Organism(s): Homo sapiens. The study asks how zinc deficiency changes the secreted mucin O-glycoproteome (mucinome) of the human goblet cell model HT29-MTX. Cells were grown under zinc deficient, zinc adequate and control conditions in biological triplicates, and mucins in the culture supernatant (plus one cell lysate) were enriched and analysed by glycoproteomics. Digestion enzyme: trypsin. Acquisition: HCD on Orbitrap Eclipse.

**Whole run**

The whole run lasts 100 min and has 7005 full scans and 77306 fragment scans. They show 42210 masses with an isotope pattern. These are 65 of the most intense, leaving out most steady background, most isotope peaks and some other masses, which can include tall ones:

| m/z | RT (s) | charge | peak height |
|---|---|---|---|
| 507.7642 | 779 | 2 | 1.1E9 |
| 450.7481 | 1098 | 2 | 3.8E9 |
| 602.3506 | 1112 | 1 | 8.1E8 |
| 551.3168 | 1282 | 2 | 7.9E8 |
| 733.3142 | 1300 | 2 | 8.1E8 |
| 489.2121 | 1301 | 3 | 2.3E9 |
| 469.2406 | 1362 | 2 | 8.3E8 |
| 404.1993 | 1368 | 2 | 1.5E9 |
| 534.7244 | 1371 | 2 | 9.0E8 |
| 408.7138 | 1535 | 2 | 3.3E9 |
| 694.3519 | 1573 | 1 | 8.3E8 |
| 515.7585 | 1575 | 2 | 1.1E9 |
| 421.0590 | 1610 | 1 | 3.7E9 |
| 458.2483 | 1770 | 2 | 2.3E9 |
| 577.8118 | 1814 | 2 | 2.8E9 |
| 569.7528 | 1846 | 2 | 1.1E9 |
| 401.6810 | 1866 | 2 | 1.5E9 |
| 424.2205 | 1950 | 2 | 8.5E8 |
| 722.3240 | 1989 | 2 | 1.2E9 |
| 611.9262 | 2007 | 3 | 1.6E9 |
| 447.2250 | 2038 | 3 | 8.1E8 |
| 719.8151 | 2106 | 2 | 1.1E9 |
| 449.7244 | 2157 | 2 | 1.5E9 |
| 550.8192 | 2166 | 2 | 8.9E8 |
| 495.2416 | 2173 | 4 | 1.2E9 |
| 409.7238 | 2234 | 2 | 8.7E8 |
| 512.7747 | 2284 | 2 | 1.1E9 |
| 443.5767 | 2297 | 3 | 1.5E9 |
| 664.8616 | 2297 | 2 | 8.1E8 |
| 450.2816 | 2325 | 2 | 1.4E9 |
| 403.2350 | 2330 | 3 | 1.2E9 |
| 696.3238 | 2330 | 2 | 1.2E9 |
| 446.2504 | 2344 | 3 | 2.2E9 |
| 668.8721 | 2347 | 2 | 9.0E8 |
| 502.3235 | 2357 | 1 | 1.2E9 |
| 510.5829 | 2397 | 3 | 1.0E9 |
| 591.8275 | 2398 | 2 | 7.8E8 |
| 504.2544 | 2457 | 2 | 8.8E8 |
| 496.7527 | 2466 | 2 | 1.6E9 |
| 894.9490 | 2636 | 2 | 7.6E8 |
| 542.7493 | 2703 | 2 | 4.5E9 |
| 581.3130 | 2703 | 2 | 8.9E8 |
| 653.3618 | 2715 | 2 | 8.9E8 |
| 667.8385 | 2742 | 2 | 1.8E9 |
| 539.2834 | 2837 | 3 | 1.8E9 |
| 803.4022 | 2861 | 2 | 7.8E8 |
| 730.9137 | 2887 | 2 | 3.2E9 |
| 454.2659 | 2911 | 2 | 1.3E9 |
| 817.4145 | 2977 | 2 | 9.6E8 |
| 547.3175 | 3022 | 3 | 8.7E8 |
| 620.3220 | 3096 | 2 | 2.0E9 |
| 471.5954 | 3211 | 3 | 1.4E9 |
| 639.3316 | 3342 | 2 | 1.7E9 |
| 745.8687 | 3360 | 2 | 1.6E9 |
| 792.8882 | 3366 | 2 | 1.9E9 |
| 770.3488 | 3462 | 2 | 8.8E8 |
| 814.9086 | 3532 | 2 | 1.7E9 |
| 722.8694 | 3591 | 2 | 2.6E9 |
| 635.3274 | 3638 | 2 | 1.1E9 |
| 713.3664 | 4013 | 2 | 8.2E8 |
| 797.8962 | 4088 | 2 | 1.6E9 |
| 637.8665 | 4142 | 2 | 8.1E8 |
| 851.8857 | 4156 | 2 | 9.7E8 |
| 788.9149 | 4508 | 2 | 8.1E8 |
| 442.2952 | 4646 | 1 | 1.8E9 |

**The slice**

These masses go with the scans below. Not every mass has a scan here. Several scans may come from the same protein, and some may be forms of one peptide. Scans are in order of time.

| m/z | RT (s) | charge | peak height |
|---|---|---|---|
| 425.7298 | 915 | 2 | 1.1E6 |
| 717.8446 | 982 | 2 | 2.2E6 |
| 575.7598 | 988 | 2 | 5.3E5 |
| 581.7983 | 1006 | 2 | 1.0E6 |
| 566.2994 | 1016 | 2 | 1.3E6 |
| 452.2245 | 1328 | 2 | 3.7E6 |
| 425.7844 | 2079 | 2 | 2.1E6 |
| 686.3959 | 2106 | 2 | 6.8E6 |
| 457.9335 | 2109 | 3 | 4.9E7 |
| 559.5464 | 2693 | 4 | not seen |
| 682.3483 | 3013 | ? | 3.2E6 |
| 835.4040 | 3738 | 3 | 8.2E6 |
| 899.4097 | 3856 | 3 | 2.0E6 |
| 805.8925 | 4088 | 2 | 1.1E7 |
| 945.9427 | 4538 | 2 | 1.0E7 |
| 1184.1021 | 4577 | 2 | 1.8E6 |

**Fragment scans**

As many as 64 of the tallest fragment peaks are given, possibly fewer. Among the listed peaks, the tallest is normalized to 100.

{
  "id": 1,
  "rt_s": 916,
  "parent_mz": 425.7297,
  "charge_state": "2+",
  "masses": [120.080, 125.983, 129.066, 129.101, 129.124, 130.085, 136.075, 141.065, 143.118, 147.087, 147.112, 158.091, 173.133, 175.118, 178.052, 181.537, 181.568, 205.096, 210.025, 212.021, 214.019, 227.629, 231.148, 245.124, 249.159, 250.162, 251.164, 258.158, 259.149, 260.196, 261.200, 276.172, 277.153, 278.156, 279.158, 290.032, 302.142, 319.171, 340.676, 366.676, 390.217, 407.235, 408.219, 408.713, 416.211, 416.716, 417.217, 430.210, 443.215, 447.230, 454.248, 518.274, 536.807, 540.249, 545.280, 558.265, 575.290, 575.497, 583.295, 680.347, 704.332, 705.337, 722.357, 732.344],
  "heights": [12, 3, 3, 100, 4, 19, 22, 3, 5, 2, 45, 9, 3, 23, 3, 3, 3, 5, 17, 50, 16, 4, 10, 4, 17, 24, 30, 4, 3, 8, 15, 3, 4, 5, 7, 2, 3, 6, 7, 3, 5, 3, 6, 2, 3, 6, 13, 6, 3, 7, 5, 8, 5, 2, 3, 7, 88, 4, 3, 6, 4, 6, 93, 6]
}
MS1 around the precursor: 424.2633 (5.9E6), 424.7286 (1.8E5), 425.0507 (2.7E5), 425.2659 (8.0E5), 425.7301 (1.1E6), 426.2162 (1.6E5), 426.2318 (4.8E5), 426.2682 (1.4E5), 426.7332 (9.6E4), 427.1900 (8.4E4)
ID: KFGAQGSR
P(correct): 0.99
Protein: N-acetylgalactosamine kinase (GALK2, Q01415)
Peak assignments: 120.080 (imm(F)) | 158.091 (y1-NH3) | 175.118 (y1) | 245.124 (y2-NH3) | 258.158 (b2-H2O) | 259.149 (b2-NH3) | 276.172 (b2) | 302.142 (y3-NH3) | 319.171 (y3) | 417.217 (precursor-NH3^2) | 430.210 (y4-NH3) | 447.230 (y4) | 518.274 (y5) | 558.265 (y6-NH3) | 575.290 (y6) | 705.337 (y7-NH3) | 722.357 (y7)

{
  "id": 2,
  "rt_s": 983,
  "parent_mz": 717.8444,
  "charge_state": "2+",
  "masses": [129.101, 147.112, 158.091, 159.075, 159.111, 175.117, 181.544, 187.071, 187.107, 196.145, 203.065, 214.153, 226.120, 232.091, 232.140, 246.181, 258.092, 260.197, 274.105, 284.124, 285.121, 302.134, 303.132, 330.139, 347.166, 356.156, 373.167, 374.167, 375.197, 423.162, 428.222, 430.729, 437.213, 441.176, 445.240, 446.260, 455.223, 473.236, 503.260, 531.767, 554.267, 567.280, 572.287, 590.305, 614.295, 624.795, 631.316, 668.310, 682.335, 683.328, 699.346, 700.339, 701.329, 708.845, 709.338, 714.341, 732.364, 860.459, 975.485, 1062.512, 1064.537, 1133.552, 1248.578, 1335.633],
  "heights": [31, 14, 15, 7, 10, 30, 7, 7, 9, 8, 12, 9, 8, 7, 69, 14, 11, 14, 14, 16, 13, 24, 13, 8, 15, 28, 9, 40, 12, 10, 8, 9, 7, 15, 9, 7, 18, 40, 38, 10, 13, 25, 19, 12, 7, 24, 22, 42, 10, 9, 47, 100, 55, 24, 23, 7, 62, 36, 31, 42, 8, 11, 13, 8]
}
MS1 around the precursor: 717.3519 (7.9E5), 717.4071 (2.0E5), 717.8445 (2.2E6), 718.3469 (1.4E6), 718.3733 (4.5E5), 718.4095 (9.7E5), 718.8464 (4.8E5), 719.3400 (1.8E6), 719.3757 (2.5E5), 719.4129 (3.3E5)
ID: VSDASDKTQQAER
P(correct): 0.99
Protein: Laminin subunit gamma-2 (LAMC2, Q13753)
Peak assignments: 158.091 (y1-NH3) | 159.075 (AS internal) | 159.111 (a2) | 175.117 (y1) | 187.071 (DA internal) | 187.107 (b2) | 203.065 (SD internal) | 274.105 (SDA internal) | 284.124 (b3-H2O) | 302.134 (b3) | 373.167 (b4) | 375.197 (y3) | 430.729 (y7^2) | 473.236 (DKTQ internal) | 503.260 (y4) | 531.767 (y9^2) | 567.280 (y10^2) | 614.295 (y5-NH3) | 624.795 (y11^2) | 631.316 (y5) | 668.310 (y12^2) | 708.845 (precursor-H2O^2) | 709.338 (precursor-NH3^2) | 714.341 (y6-H2O) | 732.364 (y6) | 860.459 (y7) | 975.485 (y8) | 1062.512 (y9) | 1133.552 (y10) | 1248.578 (y11) | 1335.633 (y12)

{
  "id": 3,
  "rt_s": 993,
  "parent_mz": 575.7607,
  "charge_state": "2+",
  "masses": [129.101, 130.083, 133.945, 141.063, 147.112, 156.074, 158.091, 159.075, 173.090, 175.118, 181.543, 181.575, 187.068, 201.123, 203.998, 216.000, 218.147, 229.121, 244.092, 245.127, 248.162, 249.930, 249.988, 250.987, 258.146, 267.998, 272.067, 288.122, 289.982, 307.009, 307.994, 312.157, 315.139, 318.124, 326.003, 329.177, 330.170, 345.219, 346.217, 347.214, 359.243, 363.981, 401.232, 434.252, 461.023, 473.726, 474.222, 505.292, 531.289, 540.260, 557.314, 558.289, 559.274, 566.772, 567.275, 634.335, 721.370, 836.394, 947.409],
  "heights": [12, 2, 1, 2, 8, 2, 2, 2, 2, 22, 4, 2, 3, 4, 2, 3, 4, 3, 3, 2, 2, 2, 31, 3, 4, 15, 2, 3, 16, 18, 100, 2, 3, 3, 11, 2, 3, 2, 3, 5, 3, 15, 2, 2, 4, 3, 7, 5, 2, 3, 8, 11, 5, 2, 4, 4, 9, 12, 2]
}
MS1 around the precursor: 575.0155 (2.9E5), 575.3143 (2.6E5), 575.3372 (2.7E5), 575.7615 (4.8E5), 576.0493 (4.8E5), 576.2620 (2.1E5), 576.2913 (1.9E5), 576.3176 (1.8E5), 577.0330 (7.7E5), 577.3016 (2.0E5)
ID: ADQDSEAMKR
P(correct): 0.99
Protein: Talin-1 (TLN1, Q9Y490)
Peak assignments: 158.091 (y1-NH3) | 159.075 (a2) | 175.118 (y1) | 187.068 (b2) | 434.252 (y3) | 473.726 (y8-H2O^2) | 474.222 (y8-NH3^2) | 505.292 (y4) | 634.335 (y5) | 721.370 (y6) | 836.394 (y7) | 947.409 (y8-NH3)

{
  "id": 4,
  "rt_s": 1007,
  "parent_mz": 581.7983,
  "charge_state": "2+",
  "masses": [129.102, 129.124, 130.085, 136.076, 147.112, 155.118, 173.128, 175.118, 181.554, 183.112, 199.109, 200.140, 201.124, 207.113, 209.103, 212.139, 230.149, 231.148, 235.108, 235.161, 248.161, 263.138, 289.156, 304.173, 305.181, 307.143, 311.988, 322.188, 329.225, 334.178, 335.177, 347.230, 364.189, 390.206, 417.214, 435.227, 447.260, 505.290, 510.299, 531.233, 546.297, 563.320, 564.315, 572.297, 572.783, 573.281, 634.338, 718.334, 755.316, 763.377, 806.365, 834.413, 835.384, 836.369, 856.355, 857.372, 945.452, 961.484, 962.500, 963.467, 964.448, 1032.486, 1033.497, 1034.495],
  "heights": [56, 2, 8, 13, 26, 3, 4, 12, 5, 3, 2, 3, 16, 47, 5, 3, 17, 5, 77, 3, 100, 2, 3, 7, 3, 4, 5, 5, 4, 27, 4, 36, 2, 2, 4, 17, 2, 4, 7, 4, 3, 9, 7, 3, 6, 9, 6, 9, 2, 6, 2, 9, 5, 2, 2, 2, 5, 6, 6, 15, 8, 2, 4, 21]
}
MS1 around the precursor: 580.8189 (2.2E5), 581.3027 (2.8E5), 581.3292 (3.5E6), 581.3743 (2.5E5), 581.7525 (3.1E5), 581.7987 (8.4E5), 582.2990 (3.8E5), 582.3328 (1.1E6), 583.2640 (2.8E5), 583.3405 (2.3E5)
ID: KAEAEEAMKR
P(correct): 0.90
Protein: Laminin subunit gamma-2 (LAMC2, Q13753)
Peak assignments: 175.118 (y1) | 183.112 (b2-NH3) | 200.140 (b2) | 505.290 (y4) | 572.783 (precursor-H2O^2) | 573.281 (precursor-NH3^2) | 634.338 (y5) | 763.377 (y6) | 834.413 (y7) | 945.452 (y8-H2O) | 963.467 (y8) | 1034.495 (y9)

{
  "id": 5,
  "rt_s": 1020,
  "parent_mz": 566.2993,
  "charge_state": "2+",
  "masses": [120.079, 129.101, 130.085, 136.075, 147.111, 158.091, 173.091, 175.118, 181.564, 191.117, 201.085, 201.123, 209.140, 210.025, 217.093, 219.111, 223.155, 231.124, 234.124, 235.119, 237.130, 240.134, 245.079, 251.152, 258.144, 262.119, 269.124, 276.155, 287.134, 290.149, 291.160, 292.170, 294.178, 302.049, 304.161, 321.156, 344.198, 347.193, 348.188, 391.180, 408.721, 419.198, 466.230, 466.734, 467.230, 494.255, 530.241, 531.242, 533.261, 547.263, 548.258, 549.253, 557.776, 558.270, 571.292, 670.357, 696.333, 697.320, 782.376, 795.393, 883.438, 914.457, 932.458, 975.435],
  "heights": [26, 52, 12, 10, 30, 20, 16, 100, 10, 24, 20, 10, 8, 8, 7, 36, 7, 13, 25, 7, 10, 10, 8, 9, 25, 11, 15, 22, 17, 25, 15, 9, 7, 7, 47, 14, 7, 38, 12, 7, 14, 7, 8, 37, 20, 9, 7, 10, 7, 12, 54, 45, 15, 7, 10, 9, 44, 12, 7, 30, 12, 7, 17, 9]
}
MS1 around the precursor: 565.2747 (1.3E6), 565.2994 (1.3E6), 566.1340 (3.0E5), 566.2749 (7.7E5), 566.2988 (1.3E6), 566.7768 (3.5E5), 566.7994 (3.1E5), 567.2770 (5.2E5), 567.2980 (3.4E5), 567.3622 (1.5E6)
ID: AKHVYSEAAR
P(correct): 0.99
Protein: N-acetylgalactosamine kinase (GALK2, Q01415)
Peak assignments: 136.075 (imm(Y)) | 158.091 (y1-NH3) | 175.118 (y1) | 291.160 (b5-H2O^2) | 466.734 (y8^2) | 533.261 (y5) | 557.776 (precursor-NH3^2) | 696.333 (y6) | 795.393 (y7) | 914.457 (y8-H2O) | 932.458 (y8)

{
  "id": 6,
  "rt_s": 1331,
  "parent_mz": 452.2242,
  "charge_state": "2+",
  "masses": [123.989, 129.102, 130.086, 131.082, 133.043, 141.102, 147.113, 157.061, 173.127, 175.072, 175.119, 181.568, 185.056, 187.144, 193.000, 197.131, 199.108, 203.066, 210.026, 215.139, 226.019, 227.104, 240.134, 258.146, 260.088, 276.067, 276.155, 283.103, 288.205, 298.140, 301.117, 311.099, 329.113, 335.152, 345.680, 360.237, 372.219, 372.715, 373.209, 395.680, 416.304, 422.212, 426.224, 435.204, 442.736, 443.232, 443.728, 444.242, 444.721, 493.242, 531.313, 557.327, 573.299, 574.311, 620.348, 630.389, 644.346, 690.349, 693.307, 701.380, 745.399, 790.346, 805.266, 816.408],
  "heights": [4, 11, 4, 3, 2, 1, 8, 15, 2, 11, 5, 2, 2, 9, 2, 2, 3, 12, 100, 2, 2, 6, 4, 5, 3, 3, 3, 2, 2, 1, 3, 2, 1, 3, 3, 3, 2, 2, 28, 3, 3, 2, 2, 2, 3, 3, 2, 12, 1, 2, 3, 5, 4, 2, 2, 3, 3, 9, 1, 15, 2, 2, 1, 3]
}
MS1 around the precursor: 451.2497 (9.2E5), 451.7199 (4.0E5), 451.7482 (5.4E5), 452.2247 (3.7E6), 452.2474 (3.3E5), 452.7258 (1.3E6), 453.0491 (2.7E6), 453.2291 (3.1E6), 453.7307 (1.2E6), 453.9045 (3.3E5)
ID: SDGSLAPEK
P(correct): 0.99
Protein: N-acetylgalactosamine kinase (GALK2, Q01415)
Peak assignments: 129.102 (y1-H2O) | 130.086 (y1-NH3) | 147.113 (y1) | 175.072 (a2) | 185.056 (b2-H2O) | 203.066 (b2) | 258.146 (y2-H2O) | 260.088 (b3) | 276.155 (y2) | 298.140 (APE internal) | 329.113 (b4-H2O) | 373.209 (y3) | 444.242 (y4) | 557.327 (y5) | 701.380 (y7) | 816.408 (y8)

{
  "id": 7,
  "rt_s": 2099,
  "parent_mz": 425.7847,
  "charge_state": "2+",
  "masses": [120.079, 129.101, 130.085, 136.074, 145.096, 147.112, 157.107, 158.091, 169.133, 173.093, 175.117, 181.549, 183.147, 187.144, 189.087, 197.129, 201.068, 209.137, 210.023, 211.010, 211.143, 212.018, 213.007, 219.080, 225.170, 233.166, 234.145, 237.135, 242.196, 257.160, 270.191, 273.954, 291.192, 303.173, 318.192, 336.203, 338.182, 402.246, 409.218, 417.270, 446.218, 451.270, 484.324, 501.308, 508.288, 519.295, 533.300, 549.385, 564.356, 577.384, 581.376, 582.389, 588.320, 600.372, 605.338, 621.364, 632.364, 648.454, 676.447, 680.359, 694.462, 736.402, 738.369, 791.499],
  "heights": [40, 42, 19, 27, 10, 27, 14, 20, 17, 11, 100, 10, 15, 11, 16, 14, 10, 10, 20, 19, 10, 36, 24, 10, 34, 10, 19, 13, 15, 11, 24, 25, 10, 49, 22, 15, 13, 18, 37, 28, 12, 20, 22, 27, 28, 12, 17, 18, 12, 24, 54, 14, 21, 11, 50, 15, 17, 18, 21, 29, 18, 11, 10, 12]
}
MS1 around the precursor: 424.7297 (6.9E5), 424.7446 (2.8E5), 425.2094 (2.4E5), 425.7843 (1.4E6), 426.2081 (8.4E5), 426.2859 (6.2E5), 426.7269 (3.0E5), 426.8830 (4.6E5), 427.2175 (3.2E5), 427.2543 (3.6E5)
ID: RIPPLVR
P(correct): 0.50
Lower-ranked matches: RLPPIVR, 0.50
Protein: Spermine synthase (SMS, P52788) (or a close relative)
Peak assignments (top candidate): 157.107 (y1-H2O) | 158.091 (y1-NH3) | 175.117 (y1) | 242.196 (a2) | 257.160 (y2-NH3) | 270.191 (b2) | 291.192 (y5^2) | 417.270 (precursor-NH3^2) | 484.324 (y4) | 549.385 (a5) | 564.356 (y5-NH3) | 577.384 (b5) | 581.376 (y5) | 648.454 (a6) | 676.447 (b6) | 694.462 (y6)

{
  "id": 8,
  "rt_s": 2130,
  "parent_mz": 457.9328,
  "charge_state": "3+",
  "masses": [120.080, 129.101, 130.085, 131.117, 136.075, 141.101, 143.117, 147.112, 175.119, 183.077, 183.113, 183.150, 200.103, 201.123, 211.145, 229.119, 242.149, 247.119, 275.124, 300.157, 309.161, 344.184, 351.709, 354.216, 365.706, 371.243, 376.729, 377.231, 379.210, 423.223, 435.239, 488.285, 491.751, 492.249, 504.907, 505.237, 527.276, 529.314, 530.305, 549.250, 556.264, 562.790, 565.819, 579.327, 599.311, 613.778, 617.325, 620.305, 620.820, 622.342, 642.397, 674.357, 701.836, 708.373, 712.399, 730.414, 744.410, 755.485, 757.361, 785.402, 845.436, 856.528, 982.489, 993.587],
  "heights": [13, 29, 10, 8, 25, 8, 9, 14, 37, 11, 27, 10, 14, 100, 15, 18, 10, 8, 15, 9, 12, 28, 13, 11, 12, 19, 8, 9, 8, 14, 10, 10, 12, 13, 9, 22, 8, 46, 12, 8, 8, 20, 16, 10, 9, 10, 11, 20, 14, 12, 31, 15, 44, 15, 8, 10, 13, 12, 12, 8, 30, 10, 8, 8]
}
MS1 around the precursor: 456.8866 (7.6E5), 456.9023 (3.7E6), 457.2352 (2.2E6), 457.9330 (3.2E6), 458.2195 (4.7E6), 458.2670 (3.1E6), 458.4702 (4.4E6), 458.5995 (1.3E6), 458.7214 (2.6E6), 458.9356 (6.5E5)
ID: IQHHTLLASPVR
P(correct): 0.99
Protein: Alpha-2-macroglobulin (A2M, Q7SIH1, Bos taurus), a common contaminant
Peak assignments: 175.119 (y1) | 242.149 (b2) | 300.157 (b5-H2O^2) | 309.161 (b5^2) | 354.216 (y3-NH3) | 365.706 (b6^2) | 371.243 (y3) | 379.210 (b3) | 488.285 (y9-H2O^2) | 529.314 (y5) | 565.819 (y10^2) | 599.311 (b5-H2O) | 617.325 (b5) | 642.397 (y6) | 712.399 (b6-H2O) | 730.414 (b6) | 755.485 (y7) | 856.528 (y8) | 993.587 (y9)
Probably mixed in: DLAQYDAAHHEEFKR, charge 4, m/z 458.22; its peaks: 229.119 (b2) | 579.327 (y4) | 708.373 (y5) | 845.436 (y6) | 982.489 (y7)

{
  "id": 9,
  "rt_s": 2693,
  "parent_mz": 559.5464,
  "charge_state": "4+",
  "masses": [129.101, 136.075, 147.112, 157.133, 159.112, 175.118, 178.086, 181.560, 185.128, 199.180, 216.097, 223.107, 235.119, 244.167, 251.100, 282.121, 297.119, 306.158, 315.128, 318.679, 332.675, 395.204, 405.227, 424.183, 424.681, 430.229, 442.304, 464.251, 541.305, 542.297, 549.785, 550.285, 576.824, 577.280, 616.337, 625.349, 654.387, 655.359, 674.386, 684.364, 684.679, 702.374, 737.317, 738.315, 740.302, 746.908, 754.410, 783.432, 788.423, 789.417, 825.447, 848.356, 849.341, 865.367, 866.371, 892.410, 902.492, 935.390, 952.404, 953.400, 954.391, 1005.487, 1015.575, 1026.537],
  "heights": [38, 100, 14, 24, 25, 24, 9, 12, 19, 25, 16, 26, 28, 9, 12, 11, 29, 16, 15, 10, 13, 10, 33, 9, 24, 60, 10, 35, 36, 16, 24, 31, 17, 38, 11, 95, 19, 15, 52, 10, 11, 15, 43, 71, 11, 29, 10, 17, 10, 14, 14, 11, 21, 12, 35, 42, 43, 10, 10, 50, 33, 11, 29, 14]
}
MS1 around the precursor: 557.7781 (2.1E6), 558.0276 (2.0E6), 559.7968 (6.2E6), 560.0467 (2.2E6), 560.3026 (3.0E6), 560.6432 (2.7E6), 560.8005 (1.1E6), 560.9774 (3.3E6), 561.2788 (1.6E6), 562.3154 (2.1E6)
ID: LASEAKPAAVAAENEEIGSHIK
P(correct): 0.90
Protein: Talin-1 (TLN1, Q9Y490)
Peak assignments: 129.101 (y1-H2O) | 147.112 (y1) | 157.133 (a2) | 185.128 (b2) | 244.167 (a3) | 541.305 (y5) | 654.387 (y6) | 783.432 (y7)
Probably mixed in: SVKDPHLSLEQLGQK, charge 3, m/z 560.31; its peaks: 430.229 (b4) | 702.374 (y6) | 902.492 (y8) | 1015.575 (y9)

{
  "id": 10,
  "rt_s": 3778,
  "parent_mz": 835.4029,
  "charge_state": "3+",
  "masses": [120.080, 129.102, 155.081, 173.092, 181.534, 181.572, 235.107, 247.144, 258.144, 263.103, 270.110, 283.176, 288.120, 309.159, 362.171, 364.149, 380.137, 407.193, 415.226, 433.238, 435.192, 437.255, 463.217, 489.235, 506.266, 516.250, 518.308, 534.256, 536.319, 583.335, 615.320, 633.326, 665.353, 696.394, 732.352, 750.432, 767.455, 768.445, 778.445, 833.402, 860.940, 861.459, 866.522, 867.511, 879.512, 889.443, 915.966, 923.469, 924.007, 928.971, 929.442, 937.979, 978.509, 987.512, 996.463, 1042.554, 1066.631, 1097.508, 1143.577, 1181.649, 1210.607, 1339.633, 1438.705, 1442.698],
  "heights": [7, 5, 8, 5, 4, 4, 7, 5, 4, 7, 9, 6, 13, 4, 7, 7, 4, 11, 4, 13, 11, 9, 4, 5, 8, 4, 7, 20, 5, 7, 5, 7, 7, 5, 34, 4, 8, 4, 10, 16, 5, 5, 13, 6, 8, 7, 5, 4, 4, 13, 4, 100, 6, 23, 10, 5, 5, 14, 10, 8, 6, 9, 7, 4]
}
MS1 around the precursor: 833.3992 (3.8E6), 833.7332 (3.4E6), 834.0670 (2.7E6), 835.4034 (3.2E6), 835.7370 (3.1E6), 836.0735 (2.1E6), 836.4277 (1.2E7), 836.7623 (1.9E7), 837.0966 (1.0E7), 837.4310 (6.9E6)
ID: QQNC(cam)QGGFSSTQDTVVALHALSR
P(correct): 0.90
Protein: Alpha-2-macroglobulin (A2M, Q7SIH1, Bos taurus), a common contaminant
Peak assignments: 120.080 (imm(F)) | 583.335 (y5) | 750.432 (y7-NH3) | 767.455 (y7) | 866.522 (y8) | 923.469 (y18^2) | 978.509 (y19-H2O^2) | 987.512 (y19^2) | 1066.631 (y10) | 1181.649 (y11)

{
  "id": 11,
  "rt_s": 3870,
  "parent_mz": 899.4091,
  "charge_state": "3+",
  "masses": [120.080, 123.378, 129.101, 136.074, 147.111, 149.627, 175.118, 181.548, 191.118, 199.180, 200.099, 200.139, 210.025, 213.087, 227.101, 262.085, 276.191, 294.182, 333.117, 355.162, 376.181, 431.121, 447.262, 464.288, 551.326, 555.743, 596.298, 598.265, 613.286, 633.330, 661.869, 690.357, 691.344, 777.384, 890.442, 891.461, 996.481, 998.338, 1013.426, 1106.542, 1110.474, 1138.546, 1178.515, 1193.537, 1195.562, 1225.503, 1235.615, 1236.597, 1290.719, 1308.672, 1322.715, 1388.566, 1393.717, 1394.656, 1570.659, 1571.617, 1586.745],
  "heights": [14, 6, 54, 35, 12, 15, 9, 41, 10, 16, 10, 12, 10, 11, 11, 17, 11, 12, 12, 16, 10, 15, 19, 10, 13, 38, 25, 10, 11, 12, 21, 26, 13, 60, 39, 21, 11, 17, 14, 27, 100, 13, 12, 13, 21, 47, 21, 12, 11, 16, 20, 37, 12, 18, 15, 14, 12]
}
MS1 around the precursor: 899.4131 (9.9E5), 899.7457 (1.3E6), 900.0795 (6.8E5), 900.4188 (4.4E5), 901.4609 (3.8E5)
ID: AKPEGALQNNDGLYDPDCDESGLFK
P(correct): 0.90
Protein: Epithelial cell adhesion molecule (EPCAM, P16422)
Peak assignments: 120.080 (imm(F)) | 129.101 (y1-H2O) | 136.074 (imm(Y)) | 147.111 (y1) | 200.139 (b2) | 213.087 (DP internal) | 227.101 (PE internal) | 294.182 (y2) | 355.162 (PEGA internal) | 431.121 (DPDC internal) | 447.262 (y4-NH3) | 464.288 (y4) | 551.326 (y5) | 555.743 (y10^2) | 777.384 (y7-H2O) | 891.461 (b9-H2O) | 1013.426 (y9) | 1110.474 (y10) | 1138.546 (b11) | 1195.562 (b12) | 1225.503 (y11) | 1308.672 (b13) | 1388.566 (y12) | 1586.745 (b15)

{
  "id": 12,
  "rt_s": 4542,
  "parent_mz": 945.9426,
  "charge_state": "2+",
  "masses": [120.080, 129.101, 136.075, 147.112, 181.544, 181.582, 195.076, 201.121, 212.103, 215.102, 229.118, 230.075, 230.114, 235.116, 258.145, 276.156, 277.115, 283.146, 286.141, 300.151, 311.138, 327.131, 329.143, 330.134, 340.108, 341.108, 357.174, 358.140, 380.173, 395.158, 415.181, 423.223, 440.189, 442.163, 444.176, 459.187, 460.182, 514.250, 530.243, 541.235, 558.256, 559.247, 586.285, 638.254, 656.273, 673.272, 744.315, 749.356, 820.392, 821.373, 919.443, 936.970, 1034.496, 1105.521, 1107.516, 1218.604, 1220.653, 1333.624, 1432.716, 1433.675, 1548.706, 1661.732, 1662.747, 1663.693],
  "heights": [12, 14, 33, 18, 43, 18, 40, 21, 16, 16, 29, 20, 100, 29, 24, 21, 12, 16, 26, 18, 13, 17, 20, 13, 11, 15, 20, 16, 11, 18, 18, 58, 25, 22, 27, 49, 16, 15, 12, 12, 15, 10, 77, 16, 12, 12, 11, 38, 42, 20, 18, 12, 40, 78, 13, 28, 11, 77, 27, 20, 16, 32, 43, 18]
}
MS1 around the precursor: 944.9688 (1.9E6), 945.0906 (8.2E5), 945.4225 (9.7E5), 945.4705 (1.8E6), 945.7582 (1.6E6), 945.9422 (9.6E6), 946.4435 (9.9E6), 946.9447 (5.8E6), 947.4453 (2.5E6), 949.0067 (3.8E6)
ID: TQNDVDIADVAYYFEK
P(correct): 0.99
Protein: Epithelial cell adhesion molecule (EPCAM, P16422)
Peak assignments: 120.080 (imm(F)) | 129.101 (y1-H2O) | 136.075 (imm(Y)) | 147.112 (y1) | 212.103 (b2-H2O) | 215.102 (DV internal) | 229.118 (DI internal) | 230.075 (ND internal) | 230.114 (b2) | 258.145 (y2-H2O) | 276.156 (y2) | 283.146 (YF-CO internal) | 286.141 (ADV internal) | 311.138 (YF internal) | 327.131 (b3-NH3) | 329.143 (NDV internal) | 415.181 (DIAD internal) | 423.223 (y3) | 442.163 (b4-NH3) | 444.176 (NDVD internal) | 459.187 (b4) | 541.235 (b5-NH3) | 558.256 (b5) | 586.285 (y4) | 673.272 (b6) | 749.356 (y5) | 820.392 (y6) | 919.443 (y7) | 1034.496 (y8) | 1105.521 (y9) | 1218.604 (y10) | 1333.624 (y11) | 1432.716 (y12)

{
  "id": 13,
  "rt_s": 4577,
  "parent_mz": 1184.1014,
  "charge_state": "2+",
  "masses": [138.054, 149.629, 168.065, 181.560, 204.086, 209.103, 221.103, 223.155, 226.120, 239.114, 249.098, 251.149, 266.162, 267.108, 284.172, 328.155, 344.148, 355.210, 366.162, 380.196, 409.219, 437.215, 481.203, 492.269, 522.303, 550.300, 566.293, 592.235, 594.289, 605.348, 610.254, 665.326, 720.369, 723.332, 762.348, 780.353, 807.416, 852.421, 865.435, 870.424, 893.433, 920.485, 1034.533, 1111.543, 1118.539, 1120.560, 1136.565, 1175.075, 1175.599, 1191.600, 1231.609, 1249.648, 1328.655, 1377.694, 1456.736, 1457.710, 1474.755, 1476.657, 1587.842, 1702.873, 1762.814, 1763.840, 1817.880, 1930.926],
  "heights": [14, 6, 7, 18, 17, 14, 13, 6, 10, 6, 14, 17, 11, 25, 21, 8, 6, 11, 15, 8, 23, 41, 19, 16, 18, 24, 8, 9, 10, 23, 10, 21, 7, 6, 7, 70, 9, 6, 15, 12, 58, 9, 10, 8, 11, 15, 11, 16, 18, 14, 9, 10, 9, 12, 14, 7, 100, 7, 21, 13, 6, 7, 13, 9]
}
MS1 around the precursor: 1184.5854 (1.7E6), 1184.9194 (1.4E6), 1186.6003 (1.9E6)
ID: AVEHLDDLPGALSELSDLHAHK
P(correct): 0.99
Protein: Hemoglobin subunit alpha (HBA, P01966, Bos taurus) (or a close relative), a common contaminant
Peak assignments: 209.103 (HA internal) | 223.155 (HL-CO internal) | 226.120 (PGA internal) | 239.114 (EH-CO internal) | 249.098 (EH-H2O internal) | 251.149 (HL internal) | 266.162 (y2-H2O) | 267.108 (EH internal) | 284.172 (y2) | 355.210 (y3) | 409.219 (a4) | 437.215 (b4) | 481.203 (HLDD internal) | 492.269 (y4) | 522.303 (a5) | 550.300 (b5) | 605.348 (y5) | 665.326 (b6) | 720.369 (y6) | 762.348 (b7-H2O) | 780.353 (b7) | 807.416 (y7) | 865.435 (a8) | 893.433 (b8) | 920.485 (y8) | 1034.533 (y19^2) | 1118.539 (b11) | 1136.565 (y10) | 1175.075 (precursor-H2O^2) | 1175.599 (precursor-NH3^2) | 1231.609 (b12) | 1249.648 (y11) | 1377.694 (y13) | 1456.736 (y14-H2O) | 1457.710 (y14-NH3) | 1474.755 (y14) | 1587.842 (y15) | 1702.873 (y16) | 1817.880 (y17)

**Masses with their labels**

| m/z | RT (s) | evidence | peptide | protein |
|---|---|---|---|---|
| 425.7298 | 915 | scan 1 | KFGAQGSR | GALK2 |
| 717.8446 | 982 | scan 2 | VSDASDKTQQAER | LAMC2 |
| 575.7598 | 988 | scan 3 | ADQDSEAMKR | TLN1 |
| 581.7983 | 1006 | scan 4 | KAEAEEAMKR | LAMC2 |
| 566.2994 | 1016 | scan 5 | AKHVYSEAAR | GALK2 |
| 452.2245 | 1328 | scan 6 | SDGSLAPEK | GALK2 |
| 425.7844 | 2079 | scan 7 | RIPPLVR (I or L uncertain) | SMS (or a close relative) |
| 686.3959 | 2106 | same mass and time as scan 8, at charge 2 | IQHHTLLASPVR | A2M of Bos taurus, a contaminant |
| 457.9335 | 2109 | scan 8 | IQHHTLLASPVR | A2M of Bos taurus, a contaminant |
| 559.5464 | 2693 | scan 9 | LASEAKPAAVAAENEEIGSHIK | TLN1 |
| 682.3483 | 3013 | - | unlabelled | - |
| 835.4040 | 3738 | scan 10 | QQNC(cam)QGGFSSTQDTVVALHALSR | A2M of Bos taurus, a contaminant |
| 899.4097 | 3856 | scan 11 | AKPEGALQNNDGLYDPDCDESGLFK | EPCAM |
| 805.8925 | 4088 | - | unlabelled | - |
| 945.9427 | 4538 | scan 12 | TQNDVDIADVAYYFEK | EPCAM |
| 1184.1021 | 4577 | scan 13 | AVEHLDDLPGALSELSDLHAHK | HBA of Bos taurus (or a close relative), a contaminant |

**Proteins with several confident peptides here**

- Scans 1, 5 and 6: 3 peptides of N-acetylgalactosamine kinase (GALK2, Q01415). These scans cover residues 332-341, 391-398 and 432-440 of its 458 residues.
- Scans 2 and 4: 2 peptides of Laminin subunit gamma-2 (LAMC2, Q13753). These scans cover residues 966-975 and 983-995 of its 1193 residues.
- Scans 3 and 9: 2 peptides of Talin-1 (TLN1, Q9Y490). These scans cover residues 1896-1917 and 2446-2455 of its 2541 residues.
- Scans 8 and 10: 2 peptides of Alpha-2-macroglobulin (A2M, Q7SIH1, Bos taurus), a common contaminant. These scans cover residues 699-710 and 1278-1300 of its 1510 residues.
- Scans 11 and 12: 2 peptides of Epithelial cell adhesion molecule (EPCAM, P16422). These scans cover residues 82-106 and 203-218 of its 314 residues.